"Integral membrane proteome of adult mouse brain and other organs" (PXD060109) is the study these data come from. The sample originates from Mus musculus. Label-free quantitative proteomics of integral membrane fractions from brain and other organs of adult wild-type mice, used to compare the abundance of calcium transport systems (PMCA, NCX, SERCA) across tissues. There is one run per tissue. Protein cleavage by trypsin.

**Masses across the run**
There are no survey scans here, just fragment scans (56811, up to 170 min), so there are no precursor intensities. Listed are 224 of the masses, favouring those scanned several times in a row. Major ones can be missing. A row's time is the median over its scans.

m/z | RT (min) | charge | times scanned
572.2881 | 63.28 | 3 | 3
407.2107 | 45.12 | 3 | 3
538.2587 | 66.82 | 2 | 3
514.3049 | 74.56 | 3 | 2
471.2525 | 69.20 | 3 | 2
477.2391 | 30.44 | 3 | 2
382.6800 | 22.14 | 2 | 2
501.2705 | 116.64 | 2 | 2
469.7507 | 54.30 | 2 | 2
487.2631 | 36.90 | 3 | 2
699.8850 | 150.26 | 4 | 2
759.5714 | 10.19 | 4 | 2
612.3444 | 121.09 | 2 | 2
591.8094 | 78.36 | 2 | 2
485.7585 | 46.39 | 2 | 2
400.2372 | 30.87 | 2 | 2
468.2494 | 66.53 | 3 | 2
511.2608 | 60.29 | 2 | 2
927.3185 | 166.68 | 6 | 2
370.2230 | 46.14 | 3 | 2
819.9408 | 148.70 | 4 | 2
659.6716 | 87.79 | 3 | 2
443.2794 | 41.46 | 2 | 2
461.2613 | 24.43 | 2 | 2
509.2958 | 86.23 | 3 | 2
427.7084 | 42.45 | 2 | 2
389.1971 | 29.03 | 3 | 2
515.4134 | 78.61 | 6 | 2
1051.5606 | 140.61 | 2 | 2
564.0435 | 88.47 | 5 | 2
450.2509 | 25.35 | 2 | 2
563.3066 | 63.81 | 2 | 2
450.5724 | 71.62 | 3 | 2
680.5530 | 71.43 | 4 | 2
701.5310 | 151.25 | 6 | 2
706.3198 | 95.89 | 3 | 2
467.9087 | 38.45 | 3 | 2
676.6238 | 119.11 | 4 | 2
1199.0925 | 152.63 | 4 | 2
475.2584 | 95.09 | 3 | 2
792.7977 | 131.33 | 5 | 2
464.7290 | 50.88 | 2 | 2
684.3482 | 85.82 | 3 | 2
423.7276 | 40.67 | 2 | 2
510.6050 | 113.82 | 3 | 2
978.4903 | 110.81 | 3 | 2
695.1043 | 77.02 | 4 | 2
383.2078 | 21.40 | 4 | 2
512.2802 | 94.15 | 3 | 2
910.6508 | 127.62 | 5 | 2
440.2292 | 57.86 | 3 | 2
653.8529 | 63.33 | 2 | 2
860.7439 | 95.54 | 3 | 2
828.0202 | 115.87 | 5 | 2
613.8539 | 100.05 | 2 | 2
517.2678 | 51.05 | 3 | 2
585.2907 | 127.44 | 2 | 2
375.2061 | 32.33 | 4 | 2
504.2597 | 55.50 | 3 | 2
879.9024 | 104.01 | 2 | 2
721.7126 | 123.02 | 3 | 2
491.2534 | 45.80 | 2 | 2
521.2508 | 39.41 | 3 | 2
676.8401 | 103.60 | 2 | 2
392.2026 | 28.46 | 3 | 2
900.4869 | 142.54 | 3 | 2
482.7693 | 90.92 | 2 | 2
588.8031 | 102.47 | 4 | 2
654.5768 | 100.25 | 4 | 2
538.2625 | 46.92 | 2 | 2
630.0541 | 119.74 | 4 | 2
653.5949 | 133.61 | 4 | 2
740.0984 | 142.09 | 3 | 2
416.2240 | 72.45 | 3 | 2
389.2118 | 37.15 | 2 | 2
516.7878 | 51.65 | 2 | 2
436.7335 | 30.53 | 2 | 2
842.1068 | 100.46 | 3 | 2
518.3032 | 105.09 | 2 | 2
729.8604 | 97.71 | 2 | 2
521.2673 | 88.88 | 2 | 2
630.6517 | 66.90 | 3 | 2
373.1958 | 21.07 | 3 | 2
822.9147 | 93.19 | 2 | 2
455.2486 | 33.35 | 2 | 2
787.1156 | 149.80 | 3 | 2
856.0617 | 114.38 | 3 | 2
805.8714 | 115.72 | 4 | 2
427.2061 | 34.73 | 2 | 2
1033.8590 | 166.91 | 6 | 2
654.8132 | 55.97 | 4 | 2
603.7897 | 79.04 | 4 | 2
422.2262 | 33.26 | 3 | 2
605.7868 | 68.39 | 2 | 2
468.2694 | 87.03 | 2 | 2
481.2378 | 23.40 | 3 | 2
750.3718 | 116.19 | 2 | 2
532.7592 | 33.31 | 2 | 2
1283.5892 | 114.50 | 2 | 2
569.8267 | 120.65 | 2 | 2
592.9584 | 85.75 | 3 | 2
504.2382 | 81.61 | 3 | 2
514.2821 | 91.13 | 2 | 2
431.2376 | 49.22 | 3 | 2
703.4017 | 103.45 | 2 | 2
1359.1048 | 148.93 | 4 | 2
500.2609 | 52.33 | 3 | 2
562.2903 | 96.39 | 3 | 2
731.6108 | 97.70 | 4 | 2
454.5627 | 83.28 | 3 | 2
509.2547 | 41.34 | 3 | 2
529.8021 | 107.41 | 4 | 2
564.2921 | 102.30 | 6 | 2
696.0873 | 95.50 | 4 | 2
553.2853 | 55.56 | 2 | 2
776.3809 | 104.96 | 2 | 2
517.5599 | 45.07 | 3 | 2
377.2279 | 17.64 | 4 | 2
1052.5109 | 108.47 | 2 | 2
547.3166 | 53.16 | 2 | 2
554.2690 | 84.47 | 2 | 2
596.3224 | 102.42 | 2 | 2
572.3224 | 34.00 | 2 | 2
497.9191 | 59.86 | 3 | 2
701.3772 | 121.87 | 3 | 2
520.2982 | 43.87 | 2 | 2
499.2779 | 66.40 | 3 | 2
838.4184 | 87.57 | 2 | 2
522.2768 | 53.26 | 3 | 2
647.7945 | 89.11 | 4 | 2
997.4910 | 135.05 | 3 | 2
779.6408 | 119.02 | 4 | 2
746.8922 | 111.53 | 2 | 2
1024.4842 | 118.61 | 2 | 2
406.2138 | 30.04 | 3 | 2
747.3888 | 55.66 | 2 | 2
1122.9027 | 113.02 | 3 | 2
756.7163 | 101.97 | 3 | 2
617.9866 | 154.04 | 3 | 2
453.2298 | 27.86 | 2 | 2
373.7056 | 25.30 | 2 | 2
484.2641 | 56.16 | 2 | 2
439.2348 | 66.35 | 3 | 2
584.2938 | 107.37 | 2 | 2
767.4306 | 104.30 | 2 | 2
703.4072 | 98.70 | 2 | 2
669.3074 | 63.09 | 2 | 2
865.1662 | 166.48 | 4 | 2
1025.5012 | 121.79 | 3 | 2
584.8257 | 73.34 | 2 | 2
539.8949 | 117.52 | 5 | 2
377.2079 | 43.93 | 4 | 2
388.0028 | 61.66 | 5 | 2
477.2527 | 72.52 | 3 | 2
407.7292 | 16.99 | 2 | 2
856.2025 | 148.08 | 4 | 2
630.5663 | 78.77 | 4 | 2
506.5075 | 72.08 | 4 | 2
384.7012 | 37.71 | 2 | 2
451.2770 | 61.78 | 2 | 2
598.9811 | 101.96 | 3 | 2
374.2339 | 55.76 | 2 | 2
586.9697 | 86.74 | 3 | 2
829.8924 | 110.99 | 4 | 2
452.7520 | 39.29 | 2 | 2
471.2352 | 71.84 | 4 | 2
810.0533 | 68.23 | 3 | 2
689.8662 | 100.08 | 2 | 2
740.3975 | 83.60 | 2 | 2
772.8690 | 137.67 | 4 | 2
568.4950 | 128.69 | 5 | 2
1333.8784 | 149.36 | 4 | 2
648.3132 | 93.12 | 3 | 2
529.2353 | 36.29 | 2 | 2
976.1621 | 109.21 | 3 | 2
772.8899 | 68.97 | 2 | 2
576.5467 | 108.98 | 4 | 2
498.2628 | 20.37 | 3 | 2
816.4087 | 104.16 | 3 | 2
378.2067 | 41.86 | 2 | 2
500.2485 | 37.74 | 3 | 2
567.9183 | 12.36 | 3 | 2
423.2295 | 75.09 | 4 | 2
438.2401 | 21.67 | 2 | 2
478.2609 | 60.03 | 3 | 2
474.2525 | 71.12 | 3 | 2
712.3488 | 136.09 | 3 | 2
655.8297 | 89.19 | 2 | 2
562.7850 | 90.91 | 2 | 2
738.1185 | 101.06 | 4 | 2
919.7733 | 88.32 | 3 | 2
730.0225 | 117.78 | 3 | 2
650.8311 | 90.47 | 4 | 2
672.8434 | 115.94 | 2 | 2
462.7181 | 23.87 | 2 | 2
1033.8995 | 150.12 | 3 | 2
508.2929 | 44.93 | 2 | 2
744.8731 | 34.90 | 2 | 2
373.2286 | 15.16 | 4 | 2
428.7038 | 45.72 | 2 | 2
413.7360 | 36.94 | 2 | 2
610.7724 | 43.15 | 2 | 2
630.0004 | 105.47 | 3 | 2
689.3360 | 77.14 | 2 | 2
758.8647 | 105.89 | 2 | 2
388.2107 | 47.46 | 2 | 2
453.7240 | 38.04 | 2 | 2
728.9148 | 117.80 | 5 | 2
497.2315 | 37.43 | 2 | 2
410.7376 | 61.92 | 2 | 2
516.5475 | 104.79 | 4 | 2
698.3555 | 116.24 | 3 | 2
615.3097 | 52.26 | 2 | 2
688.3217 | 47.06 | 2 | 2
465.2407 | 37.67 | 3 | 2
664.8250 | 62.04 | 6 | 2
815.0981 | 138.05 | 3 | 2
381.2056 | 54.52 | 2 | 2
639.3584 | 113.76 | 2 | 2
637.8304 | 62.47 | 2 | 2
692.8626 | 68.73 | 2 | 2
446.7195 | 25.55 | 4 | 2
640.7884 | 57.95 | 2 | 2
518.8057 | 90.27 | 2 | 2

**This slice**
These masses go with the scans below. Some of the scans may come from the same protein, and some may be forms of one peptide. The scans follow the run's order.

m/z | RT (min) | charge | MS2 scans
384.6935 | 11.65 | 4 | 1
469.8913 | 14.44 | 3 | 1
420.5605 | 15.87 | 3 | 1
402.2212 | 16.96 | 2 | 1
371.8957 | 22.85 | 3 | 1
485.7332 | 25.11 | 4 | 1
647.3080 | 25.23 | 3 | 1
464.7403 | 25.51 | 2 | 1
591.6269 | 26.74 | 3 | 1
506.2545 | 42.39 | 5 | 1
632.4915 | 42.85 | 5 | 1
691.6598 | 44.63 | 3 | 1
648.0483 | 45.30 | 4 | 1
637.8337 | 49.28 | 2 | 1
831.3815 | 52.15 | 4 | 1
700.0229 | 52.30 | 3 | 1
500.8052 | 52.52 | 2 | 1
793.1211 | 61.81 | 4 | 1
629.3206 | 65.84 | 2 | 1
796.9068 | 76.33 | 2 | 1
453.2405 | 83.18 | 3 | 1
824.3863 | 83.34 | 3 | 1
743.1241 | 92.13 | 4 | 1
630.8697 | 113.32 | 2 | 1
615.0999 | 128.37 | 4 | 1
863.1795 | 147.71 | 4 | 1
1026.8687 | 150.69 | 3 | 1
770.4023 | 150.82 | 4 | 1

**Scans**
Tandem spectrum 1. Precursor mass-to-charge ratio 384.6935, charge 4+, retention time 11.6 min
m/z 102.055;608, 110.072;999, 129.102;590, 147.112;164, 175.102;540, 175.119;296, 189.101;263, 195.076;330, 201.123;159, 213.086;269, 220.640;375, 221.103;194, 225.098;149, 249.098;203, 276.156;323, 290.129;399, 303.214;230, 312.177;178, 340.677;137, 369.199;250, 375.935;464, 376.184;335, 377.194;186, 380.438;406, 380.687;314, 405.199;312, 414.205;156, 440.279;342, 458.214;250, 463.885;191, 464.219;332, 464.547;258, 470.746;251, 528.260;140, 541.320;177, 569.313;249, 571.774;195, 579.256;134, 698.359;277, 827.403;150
What each peak is:
y1 +K 147.112
y2 +R 303.214
y3 +H 440.279
y3++ 220.640
y4 +E 569.313
y5 +E 698.359
y6 +E 827.403
y6++ 414.205
y7++ +L 470.746
y8++ +D 528.260
y9++ +S 571.774
b11+++ 463.885
y1-H2O 129.102
y4-H2O++ 276.156
y5-H2O++ 340.677
y6-H2O++ 405.199
b3-NH3 377.194
b3-NH3++ 189.101
b4-NH3 464.219
b5-NH3 579.256
b5-NH3++ 290.129
precursor-NH3++++ 380.438
internal-HS 225.098
imm. E 102.055
imm. H 110.072
precursor-NH3++++ isotope 380.687
Candidates:
1. KQHSDLEEEHRK | 99%

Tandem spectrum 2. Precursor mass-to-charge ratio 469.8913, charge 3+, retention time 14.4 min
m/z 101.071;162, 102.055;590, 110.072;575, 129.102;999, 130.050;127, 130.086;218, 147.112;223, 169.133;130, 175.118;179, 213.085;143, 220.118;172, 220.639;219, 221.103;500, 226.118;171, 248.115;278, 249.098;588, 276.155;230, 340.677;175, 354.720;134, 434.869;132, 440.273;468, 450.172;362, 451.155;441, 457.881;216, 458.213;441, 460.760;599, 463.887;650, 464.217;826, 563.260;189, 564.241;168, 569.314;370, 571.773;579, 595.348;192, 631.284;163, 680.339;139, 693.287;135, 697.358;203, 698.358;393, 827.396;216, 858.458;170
Relative to scan 1, the neutral mass is about 128.09 Da lighter. Shared peaks include scan 1's y1, y3, y3++, y4, y5, y6 and y9++.
What each peak is:
y1 +K 147.112
y3 +HR 440.273
y3++ 220.639
y4 +E 569.314
y5 +E 698.358
y6 +E 827.396
y9++ +SDL 571.773
b10++ 631.284
y1-H2O 129.102
y1-NH3 130.086
y4-H2O++ 276.155
y5-H2O 680.339
y5-H2O++ 340.677
b2-H2O 248.115
b2-NH3 249.098
b4-H2O 450.172
b4-NH3 451.155
b5-H2O 563.260
b5-NH3 564.241
b6-NH3 693.287
a1 101.071
precursor-H2O+++ 463.887
precursor-NH3+++ 464.217
imm. E 102.055
imm. H 110.072
Candidates:
1. QHSDLEEEHRK | 99%

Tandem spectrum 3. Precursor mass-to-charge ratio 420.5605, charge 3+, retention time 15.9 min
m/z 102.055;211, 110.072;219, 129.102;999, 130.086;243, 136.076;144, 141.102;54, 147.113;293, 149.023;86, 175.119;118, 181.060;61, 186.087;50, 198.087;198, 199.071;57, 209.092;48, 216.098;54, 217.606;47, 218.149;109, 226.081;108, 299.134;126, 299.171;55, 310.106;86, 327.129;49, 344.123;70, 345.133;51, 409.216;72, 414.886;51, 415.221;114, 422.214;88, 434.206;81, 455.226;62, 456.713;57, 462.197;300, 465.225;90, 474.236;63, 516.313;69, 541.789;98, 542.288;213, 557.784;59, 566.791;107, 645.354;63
What each peak is:
y1 +K 147.113
y2 +A 218.149
y5 +ANL 516.313
y6 +E 645.354
b8++ 465.225
y1-H2O 129.102
y1-NH3 130.086
y8-NH3++ 422.214
b8-NH3++ 456.713
precursor-NH3+++ 414.886
internal-ANL 299.171
imm. E 102.055
Candidates:
1. KRDSQEANLAK | 99%

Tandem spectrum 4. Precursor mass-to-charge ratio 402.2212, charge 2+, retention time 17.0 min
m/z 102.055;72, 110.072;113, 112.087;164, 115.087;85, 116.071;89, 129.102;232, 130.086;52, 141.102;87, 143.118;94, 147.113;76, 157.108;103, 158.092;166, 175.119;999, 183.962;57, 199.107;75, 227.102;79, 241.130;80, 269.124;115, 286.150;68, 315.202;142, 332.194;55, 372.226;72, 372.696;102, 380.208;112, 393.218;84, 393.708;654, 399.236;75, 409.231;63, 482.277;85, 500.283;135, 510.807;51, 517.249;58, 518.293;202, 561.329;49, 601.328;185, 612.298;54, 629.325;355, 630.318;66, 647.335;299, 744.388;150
What each peak is: -
Candidates: unidentified

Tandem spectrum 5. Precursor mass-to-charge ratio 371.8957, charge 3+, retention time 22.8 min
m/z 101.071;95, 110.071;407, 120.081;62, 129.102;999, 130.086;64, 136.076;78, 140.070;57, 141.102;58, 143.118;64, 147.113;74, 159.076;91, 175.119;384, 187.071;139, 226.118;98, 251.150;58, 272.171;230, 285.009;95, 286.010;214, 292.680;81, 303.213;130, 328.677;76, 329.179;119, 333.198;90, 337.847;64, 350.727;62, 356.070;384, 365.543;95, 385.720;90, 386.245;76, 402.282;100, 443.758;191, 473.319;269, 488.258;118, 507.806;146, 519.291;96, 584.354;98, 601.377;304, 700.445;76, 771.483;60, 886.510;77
What each peak is:
y1 +R 175.119
y2 +K 303.213
y3 +V 402.282
y4 +A 473.319
y5 +Q 601.377
y6 +V 700.445
y6++ 350.727
y7 +A 771.483
y7++ 386.245
y8 +D 886.510
y8++ 443.758
y9++ +K 507.806
y5-NH3 584.354
y5-NH3++ 292.680
imm. Q 101.071
Candidates:
1. VKDAVQAVKR | 99%

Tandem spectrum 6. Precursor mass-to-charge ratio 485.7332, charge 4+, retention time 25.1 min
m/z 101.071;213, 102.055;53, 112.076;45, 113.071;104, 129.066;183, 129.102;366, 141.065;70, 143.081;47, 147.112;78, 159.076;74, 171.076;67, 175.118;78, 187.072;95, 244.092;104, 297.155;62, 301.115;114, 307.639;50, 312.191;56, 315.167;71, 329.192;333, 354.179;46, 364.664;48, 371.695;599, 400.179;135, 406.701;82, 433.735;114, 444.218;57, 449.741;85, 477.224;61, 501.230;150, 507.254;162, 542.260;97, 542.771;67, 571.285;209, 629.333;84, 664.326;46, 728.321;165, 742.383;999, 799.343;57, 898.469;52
What each peak is:
y1 +R 175.118
y3 +GP 329.192
y4 +D 444.218
y6 +GK 629.333
y7 +P(+15.99) 742.383
y7++ 371.695
y9 +GV 898.469
y9++ 449.741
y10++ +D 507.254
y11++ +A 542.771
y12++ +G 571.285
b2 +GE 187.072
b3 +K 315.167
b5 +GE 501.230
b6++ +P(+15.99) 307.639
b8 +GG 728.321
b8++ 364.664
b9++ +A 400.179
b3-H2O 297.155
b4-H2O 354.179
a2 159.076
internal-GA-CO 101.071
internal-GA 129.066
internal-P(+15.99)G-CO 143.081
internal-P(+15.99)G 171.076
internal-GAD 244.092
internal-GADG 301.115
imm. E 102.055
Candidates:
1. GEKGEP(+15.99)GGAGADGVP(+15.99)GKDGPR | 85%

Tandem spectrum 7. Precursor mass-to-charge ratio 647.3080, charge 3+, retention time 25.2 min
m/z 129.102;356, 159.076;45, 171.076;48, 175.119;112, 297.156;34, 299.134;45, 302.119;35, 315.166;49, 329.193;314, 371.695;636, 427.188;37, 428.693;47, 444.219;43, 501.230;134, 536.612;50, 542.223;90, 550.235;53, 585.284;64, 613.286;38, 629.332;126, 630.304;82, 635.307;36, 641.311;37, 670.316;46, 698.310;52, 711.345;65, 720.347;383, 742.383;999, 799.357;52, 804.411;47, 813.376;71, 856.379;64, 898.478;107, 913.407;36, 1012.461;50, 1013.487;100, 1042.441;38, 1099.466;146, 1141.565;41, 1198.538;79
Same neutral mass as scan 6, at another charge and at about the same time. Recurring here: that scan's b5, y1, y3, y4, y6, y7, y7++ and y9.
What each peak is:
y1 +R 175.119
y3 +GP 329.193
y4 +D 444.219
y6 +GK 629.332
y7 +P(+15.99) 742.383
y7++ 371.695
y9 +GV 898.478
y12 +GAD 1141.565
y14++ +GA 635.307
y16++ +P(+15.99)G 720.347
y18++ +GE 813.376
y19+++ +K 585.284
b3 +GEK 315.166
b5 +GE 501.230
b9 799.357
b10 +G 856.379
b10++ 428.693
b12 +AD 1042.441
b13 +G 1099.466
b13++ 550.235
b14 +V 1198.538
y16-H2O++ 711.345
b3-H2O 297.156
a2 159.076
internal-P(+15.99)G 171.076
internal-P(+15.99)GGA 299.134
Candidates:
1. GEKGEP(+15.99)GGAGADGVP(+15.99)GKDGPR | 70%

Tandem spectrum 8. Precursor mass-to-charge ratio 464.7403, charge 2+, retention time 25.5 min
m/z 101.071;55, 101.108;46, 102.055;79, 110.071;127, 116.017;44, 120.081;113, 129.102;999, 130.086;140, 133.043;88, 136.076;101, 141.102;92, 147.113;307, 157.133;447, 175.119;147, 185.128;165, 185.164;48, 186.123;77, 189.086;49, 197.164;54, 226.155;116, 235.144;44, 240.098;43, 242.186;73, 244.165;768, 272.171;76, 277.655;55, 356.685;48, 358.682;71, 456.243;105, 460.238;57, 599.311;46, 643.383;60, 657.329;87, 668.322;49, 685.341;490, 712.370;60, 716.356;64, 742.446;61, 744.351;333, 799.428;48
What each peak is:
y1 +K 147.113
y2 +P 244.165
y4 +PD 456.243
y7 +SSN 744.351
b2 +AL 185.128
y1-H2O 129.102
y1-NH3 130.086
y2-H2O 226.155
a2 157.133
imm. K 101.108
Candidates:
1. ALSSNPDPK | 99%

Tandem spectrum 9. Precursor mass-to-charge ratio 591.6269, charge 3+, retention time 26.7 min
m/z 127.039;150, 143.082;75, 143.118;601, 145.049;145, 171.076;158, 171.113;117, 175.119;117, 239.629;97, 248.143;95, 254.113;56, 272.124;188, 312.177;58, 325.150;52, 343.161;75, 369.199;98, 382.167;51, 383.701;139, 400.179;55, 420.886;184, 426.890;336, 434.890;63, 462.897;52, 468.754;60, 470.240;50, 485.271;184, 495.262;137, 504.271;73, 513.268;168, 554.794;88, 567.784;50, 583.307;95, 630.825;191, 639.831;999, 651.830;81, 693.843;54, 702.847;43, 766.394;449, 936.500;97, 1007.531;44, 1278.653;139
What each peak is: -
Candidates: no reliable match

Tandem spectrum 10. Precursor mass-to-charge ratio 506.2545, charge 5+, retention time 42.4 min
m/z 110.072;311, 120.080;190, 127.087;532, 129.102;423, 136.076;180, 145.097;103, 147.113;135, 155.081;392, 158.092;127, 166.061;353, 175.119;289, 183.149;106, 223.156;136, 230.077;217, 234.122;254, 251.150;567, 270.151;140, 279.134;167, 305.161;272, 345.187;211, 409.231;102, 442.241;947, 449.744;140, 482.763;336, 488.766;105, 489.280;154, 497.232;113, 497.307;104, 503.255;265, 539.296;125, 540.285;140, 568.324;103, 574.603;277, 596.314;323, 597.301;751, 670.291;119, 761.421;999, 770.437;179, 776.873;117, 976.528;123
What each peak is:
y1 +R 175.119
y4 +P(+15.99)GP 442.241
y5 +P 539.296
y5++ 270.151
y6 +G 596.314
y10 976.528
y10++ 488.766
b2 +GP 155.081
b19+++ 574.603
y1-NH3 158.092
a2 127.087
imm. H 110.072
Candidates:
1. GPVGPHGPP(+15.99)GKDGTSGHP(+15.99)GPIGPP(+15.99)GPR | 30%
2. GPVGPHGPP(+15.99)GKDGTSGHP(+15.99)GPIGPPGP(+15.99)R | 5%

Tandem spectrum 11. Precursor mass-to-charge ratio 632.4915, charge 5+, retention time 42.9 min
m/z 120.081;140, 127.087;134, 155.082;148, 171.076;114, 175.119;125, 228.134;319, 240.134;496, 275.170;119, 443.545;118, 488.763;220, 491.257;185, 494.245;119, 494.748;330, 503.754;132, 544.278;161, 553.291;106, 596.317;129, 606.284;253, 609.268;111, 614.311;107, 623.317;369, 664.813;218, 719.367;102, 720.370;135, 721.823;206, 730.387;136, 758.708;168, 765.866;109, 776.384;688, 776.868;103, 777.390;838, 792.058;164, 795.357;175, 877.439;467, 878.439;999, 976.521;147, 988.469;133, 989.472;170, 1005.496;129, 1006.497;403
What each peak is:
y1 +R 175.119
y7 730.387
y13++ 664.813
y13+++ 443.545
b13++ 609.268
b16++ +PAG 721.823
b17++ +F 795.357
imm. F 120.081
Candidates:
1. GGP(+15.99)GERGEHGPP(+15.99)GPAGFP(+15.99)GAP(+15.99)GQNGEP(+15.99)GAKGER | 35%

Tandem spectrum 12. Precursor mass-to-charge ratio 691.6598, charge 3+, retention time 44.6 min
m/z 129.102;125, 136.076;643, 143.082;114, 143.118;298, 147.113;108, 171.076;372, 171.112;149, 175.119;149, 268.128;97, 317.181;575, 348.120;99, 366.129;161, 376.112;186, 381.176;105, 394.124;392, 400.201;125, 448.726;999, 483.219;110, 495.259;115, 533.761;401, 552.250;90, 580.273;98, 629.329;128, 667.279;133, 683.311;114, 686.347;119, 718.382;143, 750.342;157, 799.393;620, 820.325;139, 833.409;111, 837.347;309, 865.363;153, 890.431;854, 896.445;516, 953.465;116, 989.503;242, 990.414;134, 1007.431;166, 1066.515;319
What each peak is:
y1 +K 147.113
y3 +P(+15.99)G 317.181
y7 629.329
y8 +G 686.347
y9 +P(+15.99) 799.393
y9++ 400.201
y10 +P 896.445
y10++ 448.726
y11 +G 953.465
y12 +P(+15.99) 1066.515
y12++ 533.761
b2 +GL 171.112
y1-H2O 129.102
a2 143.118
internal-P(+15.99)G-CO 143.082
internal-P(+15.99)G 171.076
internal-P(+15.99)GP 268.128
internal-P(+15.99)GPP(+15.99) 381.176
internal-P(+15.99)GPSGA 483.219
Candidates:
1. GLP(+15.99)GPP(+15.99)GNNGNP(+15.99)GPP(+15.99)GPSGAP(+15.99)GK | 30%

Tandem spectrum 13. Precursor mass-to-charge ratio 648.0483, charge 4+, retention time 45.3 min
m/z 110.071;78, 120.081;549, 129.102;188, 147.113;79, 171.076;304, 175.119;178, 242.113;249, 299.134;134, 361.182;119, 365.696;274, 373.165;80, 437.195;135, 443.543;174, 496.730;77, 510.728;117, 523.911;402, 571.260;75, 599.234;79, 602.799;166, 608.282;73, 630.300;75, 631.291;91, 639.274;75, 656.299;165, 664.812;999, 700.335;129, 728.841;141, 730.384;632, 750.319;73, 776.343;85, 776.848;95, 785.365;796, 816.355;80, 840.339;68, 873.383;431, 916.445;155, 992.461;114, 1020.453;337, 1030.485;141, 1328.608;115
What each peak is:
y1 +R 175.119
y3 +GE 361.182
y7 730.384
y7++ 365.696
y9 +GE 916.445
y10 +N 1030.485
y12++ +GQ 608.282
y13 +P(+15.99) 1328.608
y13++ 664.812
y13+++ 443.543
y14++ +A 700.335
y15++ +G 728.841
y16++ +P(+15.99) 785.365
y16+++ 523.911
b8++ 373.165
b9 +A 816.355
b10 +G 873.383
b10++ 437.195
b11 +F 1020.453
b11++ 510.728
y11-NH3++ 571.260
y13-NH3++ 656.299
y16-NH3++ 776.848
a11 992.461
internal-P(+15.99)G 171.076
internal-P(+15.99)GA 242.113
internal-P(+15.99)GQ 299.134
imm. H 110.071
imm. F 120.081
Candidates:
1. GEHGPP(+15.99)GPAGFP(+15.99)GAP(+15.99)GQNGEP(+15.99)GAKGER | 60%

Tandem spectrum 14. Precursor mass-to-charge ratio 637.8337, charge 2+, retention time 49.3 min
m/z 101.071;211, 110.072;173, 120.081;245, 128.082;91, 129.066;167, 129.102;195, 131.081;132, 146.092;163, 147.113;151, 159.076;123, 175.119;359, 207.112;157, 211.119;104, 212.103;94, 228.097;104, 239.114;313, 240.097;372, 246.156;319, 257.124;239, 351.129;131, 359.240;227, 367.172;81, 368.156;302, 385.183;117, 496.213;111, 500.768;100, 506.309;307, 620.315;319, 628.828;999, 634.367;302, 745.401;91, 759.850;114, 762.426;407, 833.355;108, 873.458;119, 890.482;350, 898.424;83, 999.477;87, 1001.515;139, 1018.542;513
What each peak is:
y1 +R 175.119
y2 +A 246.156
y3 +L 359.240
y4 +F 506.309
y5 +Q 634.367
y6 +Q 762.426
y7 +Q 890.482
y8 +Q 1018.542
b2 +QQ 257.124
b3 +Q 385.183
y6-NH3 745.401
y7-NH3 873.458
y8-NH3 1001.515
b2-H2O 239.114
b2-NH3 240.097
b3-H2O 367.172
b3-NH3 368.156
b4-NH3 496.213
b7-H2O 898.424
a1 101.071
precursor-H2O++ 628.828
imm. F 120.081
Candidates:
1. QQQQQQFLAR | 99%

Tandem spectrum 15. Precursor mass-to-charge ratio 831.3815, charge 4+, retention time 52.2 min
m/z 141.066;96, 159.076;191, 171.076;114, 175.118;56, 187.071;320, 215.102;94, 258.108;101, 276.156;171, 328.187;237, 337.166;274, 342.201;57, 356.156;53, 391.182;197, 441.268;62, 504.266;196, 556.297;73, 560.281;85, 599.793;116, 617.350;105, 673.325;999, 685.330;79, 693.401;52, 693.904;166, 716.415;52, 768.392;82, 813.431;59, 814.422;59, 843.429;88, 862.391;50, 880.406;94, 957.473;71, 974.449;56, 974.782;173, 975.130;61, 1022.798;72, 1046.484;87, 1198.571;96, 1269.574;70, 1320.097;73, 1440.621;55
What each peak is:
y1 +R 175.118
y6 560.281
y7 +P(+15.99) 673.325
y7++ 337.166
y9 +GL 843.429
y10 +N 957.473
y13 +P(+15.99)GA 1198.571
y13++ 599.793
y31+++ 974.449
b2 +GE 187.071
b3 +A 258.108
y8-H2O 768.392
a2 159.076
internal-P(+15.99)G 171.076
internal-P(+15.99)GAN 356.156
y31+++ isotope 974.782
Candidates:
1. GEAGSP(+15.99)GIP(+15.99)GPKGEDGKDGSP(+15.99)GEP(+15.99)GANGLP(+15.99)GAAGER | 25%

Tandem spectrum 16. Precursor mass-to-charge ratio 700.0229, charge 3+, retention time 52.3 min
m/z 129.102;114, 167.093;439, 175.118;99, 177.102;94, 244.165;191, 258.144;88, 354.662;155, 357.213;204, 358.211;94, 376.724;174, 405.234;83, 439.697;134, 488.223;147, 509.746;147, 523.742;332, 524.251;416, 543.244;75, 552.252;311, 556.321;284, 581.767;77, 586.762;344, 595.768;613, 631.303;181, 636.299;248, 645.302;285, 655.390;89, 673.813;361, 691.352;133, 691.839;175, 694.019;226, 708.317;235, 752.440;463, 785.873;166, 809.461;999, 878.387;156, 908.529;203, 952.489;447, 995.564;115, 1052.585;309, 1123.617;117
What each peak is:
y1 +R 175.118
y12 1123.617
precursor-H2O+++ 694.019
Candidates:
1. GPP(+15.99)GERGGPGPAGPRGVAGEPGR | 10%
2. GPPGERGGP(+15.99)GPAGPRGVAGEPGR | 10%
3. GPPGERGGPGPAGPRGVAGEP(+15.99)GR | 10%

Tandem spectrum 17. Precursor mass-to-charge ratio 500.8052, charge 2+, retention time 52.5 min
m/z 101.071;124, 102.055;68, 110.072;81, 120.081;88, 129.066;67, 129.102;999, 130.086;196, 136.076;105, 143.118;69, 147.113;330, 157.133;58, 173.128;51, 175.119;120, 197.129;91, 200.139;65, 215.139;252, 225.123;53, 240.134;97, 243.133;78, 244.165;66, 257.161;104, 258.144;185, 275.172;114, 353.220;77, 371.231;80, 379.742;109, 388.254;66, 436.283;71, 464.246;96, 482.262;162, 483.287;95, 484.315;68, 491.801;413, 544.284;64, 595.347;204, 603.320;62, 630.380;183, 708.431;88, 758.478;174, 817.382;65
What each peak is:
y1 +K 147.113
y2 +Q 275.172
y3 +I 388.254
y5 +EL 630.380
y6 +K 758.478
y6++ 379.742
y7++ +L 436.283
b2 +EL 243.133
b3 +K 371.231
y1-H2O 129.102
y1-NH3 130.086
y2-H2O 257.161
y2-NH3 258.144
y4-NH3 484.315
b2-H2O 225.123
b3-H2O 353.220
b4-H2O 482.262
b5-H2O 595.347
b6-H2O 708.431
a1 102.055
a2 215.139
precursor-H2O++ 491.801
imm. Q 101.071
Candidates:
1. ELKELIQK | 90%

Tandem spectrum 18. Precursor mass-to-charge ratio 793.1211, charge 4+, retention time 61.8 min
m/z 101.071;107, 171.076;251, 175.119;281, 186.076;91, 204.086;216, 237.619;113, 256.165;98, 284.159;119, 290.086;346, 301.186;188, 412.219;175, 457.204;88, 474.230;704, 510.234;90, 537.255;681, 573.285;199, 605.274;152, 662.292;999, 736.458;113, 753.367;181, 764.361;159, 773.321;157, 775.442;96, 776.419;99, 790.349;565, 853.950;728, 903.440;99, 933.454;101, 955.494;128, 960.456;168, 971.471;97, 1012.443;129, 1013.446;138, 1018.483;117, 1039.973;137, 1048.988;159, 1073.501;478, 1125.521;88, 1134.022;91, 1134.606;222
What each peak is:
y1 +R 175.119
y4 +P(+15.99)GE 474.230
y4++ 237.619
y5 +M 605.274
y6 +G 662.292
y7 +Q 790.349
y8 +L 903.440
y9 +G 960.456
y10 +P(+15.99) 1073.501
y10++ 537.255
b7 510.234
b19++ 764.361
b23++ 933.454
b26++ +SGS 1048.988
b28++ +P(+15.99)G 1134.022
y4-NH3 457.204
y7-NH3 773.321
b26-H2O++ 1039.973
b28-NH3++ 1125.521
internal-P(+15.99)G 171.076
internal-P(+15.99)GL 284.159
internal-P(+15.99)GLQ 412.219
imm. Q 101.071
Candidates:
1. GGAGPP(+15.99)GPEGGKGPAGPP(+15.99)GPP(+15.99)GASGSP(+15.99)GLQGMP(+15.99)GER | 30%

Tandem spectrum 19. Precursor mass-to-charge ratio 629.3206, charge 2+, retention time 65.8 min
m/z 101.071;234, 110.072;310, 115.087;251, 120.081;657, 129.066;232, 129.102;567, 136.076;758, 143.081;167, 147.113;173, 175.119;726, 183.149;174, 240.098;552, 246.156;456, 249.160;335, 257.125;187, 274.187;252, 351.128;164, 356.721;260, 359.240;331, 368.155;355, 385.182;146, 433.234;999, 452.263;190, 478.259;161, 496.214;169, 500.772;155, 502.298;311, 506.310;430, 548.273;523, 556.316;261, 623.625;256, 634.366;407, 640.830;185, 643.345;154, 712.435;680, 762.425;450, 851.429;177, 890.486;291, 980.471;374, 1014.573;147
Compared with scan 14, the neutral mass is about 17.03 Da lighter. The peaks in common include that scan's y1, y2, y3, y4, y5, y6 and y7. Shifted by that mass: that scan's b2 to 240.098, b3 to 368.155.
What each peak is:
y1 +R 175.119
y2 +A 246.156
y3 +L 359.240
y4 +F 506.310
y5 +Q 634.366
y6 +Q 762.425
y7 +Q 890.486
b2 +(-17.03)-QQ 240.098
b3 +Q 368.155
b4 +Q 496.214
b3-NH3 351.128
internal-QQQ 385.182
imm. Q 101.071
imm. F 120.081
Candidates:
1. (-17.03)-QQQQQQFLAR | 99%

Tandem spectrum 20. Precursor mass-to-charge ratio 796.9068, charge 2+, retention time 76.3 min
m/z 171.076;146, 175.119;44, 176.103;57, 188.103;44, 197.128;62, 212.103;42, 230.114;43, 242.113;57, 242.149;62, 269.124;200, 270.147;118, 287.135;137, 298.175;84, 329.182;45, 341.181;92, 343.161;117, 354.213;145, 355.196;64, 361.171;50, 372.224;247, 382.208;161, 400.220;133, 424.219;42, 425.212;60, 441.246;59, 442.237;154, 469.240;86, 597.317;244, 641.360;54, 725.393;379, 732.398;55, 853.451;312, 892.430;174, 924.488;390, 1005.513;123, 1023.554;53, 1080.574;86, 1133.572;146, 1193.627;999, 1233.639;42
What each peak is:
y1 +R 175.119
y7 732.398
y8 +C(+57.02) 892.430
y9 +I 1005.513
y10 +Q 1133.572
b4 361.171
b2-H2O 171.076
b3-H2O 242.113
b4-H2O 343.161
Candidates:
1. STATVQIC(+57.02)SGSVNLR | 90%

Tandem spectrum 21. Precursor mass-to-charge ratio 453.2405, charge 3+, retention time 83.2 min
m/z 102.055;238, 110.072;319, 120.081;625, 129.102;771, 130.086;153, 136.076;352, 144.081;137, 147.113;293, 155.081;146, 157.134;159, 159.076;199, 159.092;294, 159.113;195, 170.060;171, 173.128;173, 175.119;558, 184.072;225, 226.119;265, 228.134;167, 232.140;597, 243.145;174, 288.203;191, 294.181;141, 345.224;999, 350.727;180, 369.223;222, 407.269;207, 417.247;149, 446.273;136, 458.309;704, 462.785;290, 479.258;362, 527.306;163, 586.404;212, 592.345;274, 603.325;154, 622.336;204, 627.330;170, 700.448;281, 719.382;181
What each peak is:
y1 +R 175.119
y2 +G 232.140
y3 +L 345.224
y4 +L 458.309
y5 +K 586.404
y6 +N 700.448
y6++ 350.727
y7++ +L 407.269
y10++ +D(+57.02)EE 622.336
y8-H2O++ 462.785
y9-H2O++ 527.306
imm. E 102.055
Candidates:
1. ND(+57.02)EELNKLLGR | 20%
2. NDE(+57.02)ELNKLLGR | 20%
3. NDEE(+57.02)LNKLLGR | 20%
4. (+57.02)-NDEELNKLLGR | 15%

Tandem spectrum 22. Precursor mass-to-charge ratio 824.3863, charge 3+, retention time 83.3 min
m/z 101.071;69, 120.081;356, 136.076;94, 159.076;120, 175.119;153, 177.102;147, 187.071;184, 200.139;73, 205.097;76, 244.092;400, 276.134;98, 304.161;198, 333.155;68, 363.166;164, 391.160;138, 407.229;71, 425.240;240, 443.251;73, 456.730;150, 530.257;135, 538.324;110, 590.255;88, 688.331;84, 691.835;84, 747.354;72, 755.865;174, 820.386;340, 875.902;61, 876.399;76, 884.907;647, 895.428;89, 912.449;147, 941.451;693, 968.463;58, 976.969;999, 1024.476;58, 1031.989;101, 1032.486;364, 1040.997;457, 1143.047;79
What each peak is:
y1 +R 175.119
y2 +E 304.161
y4 +PE 530.257
y7 +PRE 912.449
y7++ 456.730
y11++ 691.835
y12++ +Q 755.865
y13++ +E 820.386
y14++ +E 884.907
y15++ +L 941.451
y16++ +A 976.969
y17++ +Q 1040.997
y19++ +GF 1143.047
b2 +DA 187.071
b3 +G 244.092
b4 +F 391.160
b6 +QA 590.255
y7-NH3 895.428
y8-NH3 1024.476
y12-NH3++ 747.354
y14-H2O++ 875.902
y14-NH3++ 876.399
y16-NH3++ 968.463
y17-H2O++ 1031.989
y17-NH3++ 1032.486
a2 159.076
a4 363.166
internal-GF-CO 177.102
internal-GF 205.097
internal-FQ 276.134
internal-GFQ 333.155
imm. Q 101.071
imm. F 120.081
Candidates:
1. DAGFQALEEQNQVEPREPEER | 99%

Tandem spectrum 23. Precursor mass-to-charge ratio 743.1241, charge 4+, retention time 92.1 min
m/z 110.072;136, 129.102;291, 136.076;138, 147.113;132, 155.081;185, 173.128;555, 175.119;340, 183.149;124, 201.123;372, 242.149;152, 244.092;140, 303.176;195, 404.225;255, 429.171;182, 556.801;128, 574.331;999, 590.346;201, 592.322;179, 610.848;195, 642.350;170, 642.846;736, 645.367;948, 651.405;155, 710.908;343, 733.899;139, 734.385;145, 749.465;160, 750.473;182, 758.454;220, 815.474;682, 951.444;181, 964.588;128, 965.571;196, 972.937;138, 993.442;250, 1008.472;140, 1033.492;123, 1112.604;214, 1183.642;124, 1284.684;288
What each peak is: -
Candidates: no reliable match

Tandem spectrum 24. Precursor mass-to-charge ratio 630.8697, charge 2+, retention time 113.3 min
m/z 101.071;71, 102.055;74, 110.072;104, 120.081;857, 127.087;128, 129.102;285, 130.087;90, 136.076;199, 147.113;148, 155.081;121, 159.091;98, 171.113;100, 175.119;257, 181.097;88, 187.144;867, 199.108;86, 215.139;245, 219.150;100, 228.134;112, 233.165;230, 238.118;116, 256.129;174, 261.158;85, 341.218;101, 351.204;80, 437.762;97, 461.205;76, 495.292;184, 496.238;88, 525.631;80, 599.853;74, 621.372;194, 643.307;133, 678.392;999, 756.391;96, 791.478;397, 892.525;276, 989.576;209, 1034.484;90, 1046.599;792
What each peak is:
y1 +R 175.119
y5 621.372
y6 +G 678.392
y7 +L 791.478
y8 +T 892.525
y9 +P 989.576
y9++ 495.292
y10 +G 1046.599
b2 +TL 215.139
y8-H2O++ 437.762
b4-H2O 351.204
a2 187.144
internal-GP-CO 127.087
internal-GP 155.081
internal-LG 171.113
internal-PT-H2O 181.097
internal-PT 199.108
internal-GPT-H2O 238.118
internal-GPT 256.129
internal-LGGL 341.218
imm. Y 136.076
Candidates:
1. TLGPTLGGLLYR | 99%
Apparently also in the isolation window: LNDYIFSFDK (2+, m/z 631.31): y1 147.113, b2 228.134, y4 496.238, y5 643.307, y6 756.391, y8 1034.484

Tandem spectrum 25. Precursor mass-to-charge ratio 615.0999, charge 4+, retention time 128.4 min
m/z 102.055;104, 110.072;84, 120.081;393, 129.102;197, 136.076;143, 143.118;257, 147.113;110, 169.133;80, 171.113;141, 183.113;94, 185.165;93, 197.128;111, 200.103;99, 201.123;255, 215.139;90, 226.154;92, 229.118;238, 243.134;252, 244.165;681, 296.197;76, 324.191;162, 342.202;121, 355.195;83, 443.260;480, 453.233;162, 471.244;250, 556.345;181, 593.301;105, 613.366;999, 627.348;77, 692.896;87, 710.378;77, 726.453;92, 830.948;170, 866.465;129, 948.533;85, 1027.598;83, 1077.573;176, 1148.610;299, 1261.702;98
What each peak is:
y1 +K 147.113
y2 +P 244.165
y4 +AQ 443.260
y5 +I 556.345
y6 +G 613.366
y7 +L 726.453
b2 +EV 229.118
b3 +I 342.202
b4 +E 471.244
b12++ 692.896
b14++ +FE 830.948
b15++ +A 866.465
y1-H2O 129.102
y2-H2O 226.154
y3-NH3 355.195
b3-H2O 324.191
b4-H2O 453.233
b9-H2O 1027.598
b11-H2O++ 627.348
a1 102.055
a2 201.123
internal-LG-CO 143.118
internal-PV-CO 169.133
internal-LG 171.113
internal-PV 197.128
internal-AQ 200.103
internal-IE-CO 215.139
internal-IE 243.134
imm. H 110.072
imm. F 120.081
Candidates:
1. EVIELPVKHPELFEALGIAQPK | 99%

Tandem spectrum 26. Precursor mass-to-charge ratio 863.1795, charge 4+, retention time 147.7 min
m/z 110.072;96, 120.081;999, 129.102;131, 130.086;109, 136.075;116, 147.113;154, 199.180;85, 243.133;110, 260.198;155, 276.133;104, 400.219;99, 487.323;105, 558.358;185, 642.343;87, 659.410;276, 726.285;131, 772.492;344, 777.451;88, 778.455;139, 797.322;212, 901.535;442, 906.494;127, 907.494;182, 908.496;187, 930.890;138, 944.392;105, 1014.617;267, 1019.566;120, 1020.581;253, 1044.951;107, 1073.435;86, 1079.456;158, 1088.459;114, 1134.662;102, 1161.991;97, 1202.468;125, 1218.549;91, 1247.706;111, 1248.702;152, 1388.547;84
What each peak is:
y1 +K 147.113
y2 +L 260.198
y4 +NI 487.323
y5 +A 558.358
y6 +T 659.410
y7 +I 772.492
y8 +E 901.535
y9 +I 1014.617
b6 726.285
b7 +A 797.322
b8 +F 944.392
b9 +E 1073.435
b10 +E 1202.468
b11 +W 1388.547
b15++ 930.890
b17++ +LD 1044.951
b18++ +S 1088.459
b19++ +F 1161.991
b20++ +L 1218.549
y1-H2O 129.102
y1-NH3 130.086
b18-H2O++ 1079.456
internal-EL 243.133
internal-ITAN 400.219
imm. H 110.072
imm. F 120.081
Candidates:
1. HEEMAQAFEEWNKTELDSFLIEITANILK | 99%

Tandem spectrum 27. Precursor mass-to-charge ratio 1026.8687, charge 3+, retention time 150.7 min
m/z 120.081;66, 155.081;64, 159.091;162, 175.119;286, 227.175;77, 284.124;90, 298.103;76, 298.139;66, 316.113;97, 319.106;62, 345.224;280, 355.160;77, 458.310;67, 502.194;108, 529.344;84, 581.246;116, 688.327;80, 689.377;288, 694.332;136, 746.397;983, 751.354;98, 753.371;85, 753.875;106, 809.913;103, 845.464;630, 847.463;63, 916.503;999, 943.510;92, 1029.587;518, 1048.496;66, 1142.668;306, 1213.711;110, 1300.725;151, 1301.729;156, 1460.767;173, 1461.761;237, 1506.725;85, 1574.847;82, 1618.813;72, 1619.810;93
What each peak is:
y1 +R 175.119
y3 +GL 345.224
y4 +L 458.310
y5 +A 529.344
y6 +C(+57.02) 689.377
y7 +G 746.397
y8 +V 845.464
y9 +A 916.503
y10 +L 1029.587
y11 +L 1142.668
y12 +A 1213.711
y13 +S 1300.725
y14 +C(+57.02) 1460.767
b5 581.246
b6 +L 694.332
b7 +G 751.354
b10 +PEA 1048.496
b15++ 753.371
b16 +L 1618.813
b16++ 809.913
internal-GP 155.081
internal-LL 227.175
internal-GPE 284.124
internal-PEA 298.139
internal-C(+57.02)SA 319.106
internal-GPEA 355.160
imm. W 159.091
b15++ isotope 753.875
y13 isotope 1301.729
y14 isotope 1461.761
b16 isotope 1619.810
Candidates:
1. GEHWALGPEAGSSLLLC(+57.02)SALLAVGC(+57.02)ALGLR | 99%

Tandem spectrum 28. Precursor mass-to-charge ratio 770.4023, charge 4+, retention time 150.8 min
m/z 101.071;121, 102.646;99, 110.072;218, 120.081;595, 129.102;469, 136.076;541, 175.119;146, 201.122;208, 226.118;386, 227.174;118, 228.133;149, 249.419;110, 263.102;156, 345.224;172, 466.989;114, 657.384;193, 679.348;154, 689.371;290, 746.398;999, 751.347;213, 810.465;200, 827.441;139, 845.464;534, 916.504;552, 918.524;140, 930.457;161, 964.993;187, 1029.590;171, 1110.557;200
The same neutral mass as scan 27, at another charge and at about the same time. Shared peaks include scan 27's b7, y1, y3, y6, y7, y8, y9 and y10.
What each peak is:
y1 +R 175.119
y3 +GL 345.224
y6 +C(+57.02)AL 689.371
y7 +G 746.398
y8 +V 845.464
y9 +A 916.504
y10 +L 1029.590
b7 751.347
internal-SL 201.122
internal-LL 227.174
internal-AVG 228.133
imm. H 110.072
Candidates:
1. GEHWALGPEAGSSLLLC(+57.02)SALLAVGC(+57.02)ALGLR | 90%

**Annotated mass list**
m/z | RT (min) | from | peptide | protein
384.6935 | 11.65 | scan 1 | KQHSDLEEEHRK | Golim4
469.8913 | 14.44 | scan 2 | QHSDLEEEHRK | Golim4
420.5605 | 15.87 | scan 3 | KRDSQEANLAK | Ebpl
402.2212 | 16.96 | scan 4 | unlabelled | -
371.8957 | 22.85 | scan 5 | VKDAVQAVKR | Odr4
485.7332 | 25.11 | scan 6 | GEKGEP(+15.99)GGAGADGVP(+15.99)GKDGPR | Col3a1
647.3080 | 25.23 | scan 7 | GEKGEP(+15.99)GGAGADGVP(+15.99)GKDGPR (uncertain) | Col3a1, if the peptide is right
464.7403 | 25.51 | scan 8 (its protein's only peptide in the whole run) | ALSSNPDPK | Oxsm (rests on one peptide)
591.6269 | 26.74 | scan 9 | unlabelled | -
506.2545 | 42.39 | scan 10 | GPVGPHGPP(+15.99)GKDGTSGHP(+15.99)GPIGPP(+15.99)GPR (only a guess) | Col3a1, if the peptide is right
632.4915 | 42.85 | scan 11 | GGP(+15.99)GERGEHGPP(+15.99)GPAGFP(+15.99)GAP(+15.99)GQNGEP(+15.99)GAKGER (only a guess) | Col3a1, if the peptide is right
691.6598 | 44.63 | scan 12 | GLP(+15.99)GPP(+15.99)GNNGNP(+15.99)GPP(+15.99)GPSGAP(+15.99)GK (only a guess) | Col3a1, if the peptide is right
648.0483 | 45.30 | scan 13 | GEHGPP(+15.99)GPAGFP(+15.99)GAP(+15.99)GQNGEP(+15.99)GAKGER (uncertain) | Col3a1, if the peptide is right
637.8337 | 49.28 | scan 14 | QQQQQQFLAR | Golim4
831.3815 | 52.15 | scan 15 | GEAGSP(+15.99)GIP(+15.99)GPKGEDGKDGSP(+15.99)GEP(+15.99)GANGLP(+15.99)GAAGER (only a guess) | Col3a1, if the peptide is right
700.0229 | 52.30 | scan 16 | GPP(+15.99)GERGGPGPAGPRGVAGEPGR (only a guess) | Col3a1, if the peptide is right
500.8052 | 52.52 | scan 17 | ELKELIQK | -
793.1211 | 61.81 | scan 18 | GGAGPP(+15.99)GPEGGKGPAGPP(+15.99)GPP(+15.99)GASGSP(+15.99)GLQGMP(+15.99)GER (only a guess) | Col3a1, if the peptide is right
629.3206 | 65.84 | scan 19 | (-17.03)-QQQQQQFLAR | Golim4
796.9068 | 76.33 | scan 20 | STATVQIC(+57.02)SGSVNLR | Odr4
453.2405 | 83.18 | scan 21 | ND(+57.02)EELNKLLGR (only a guess) | H2ac4 (or a close relative), if the peptide is right
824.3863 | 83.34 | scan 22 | DAGFQALEEQNQVEPREPEER | Golim4
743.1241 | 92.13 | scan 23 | unlabelled | -
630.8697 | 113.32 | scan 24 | TLGPTLGGLLYR | Slc67a1
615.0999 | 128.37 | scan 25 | EVIELPVKHPELFEALGIAQPK | Psmc5
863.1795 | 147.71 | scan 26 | HEEMAQAFEEWNKTELDSFLIEITANILK | Pgd
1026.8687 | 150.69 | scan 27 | GEHWALGPEAGSSLLLC(+57.02)SALLAVGC(+57.02)ALGLR | Ebpl
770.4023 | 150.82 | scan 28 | GEHWALGPEAGSSLLLC(+57.02)SALLAVGC(+57.02)ALGLR | Ebpl

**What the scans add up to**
- Scans 1, 2, 14, 19 and 22: 4 peptides of Golgi integral membrane protein 4 (Golim4, Q8BXA1). These scans cover residues 130-141, 277-297 and 409-418 of its 655 residues.
- Scans 3, 27 and 28: 2 peptides of Emopamil-binding protein-like (Ebpl, Q9D0P0). These scans cover residues 2-31 and 193-203 of its 206 residues.
- Scans 5 and 20: 2 peptides of Protein odr-4 homolog (Odr4, Q4PJX1). These scans cover residues 267-281 and 297-306 of its 447 residues.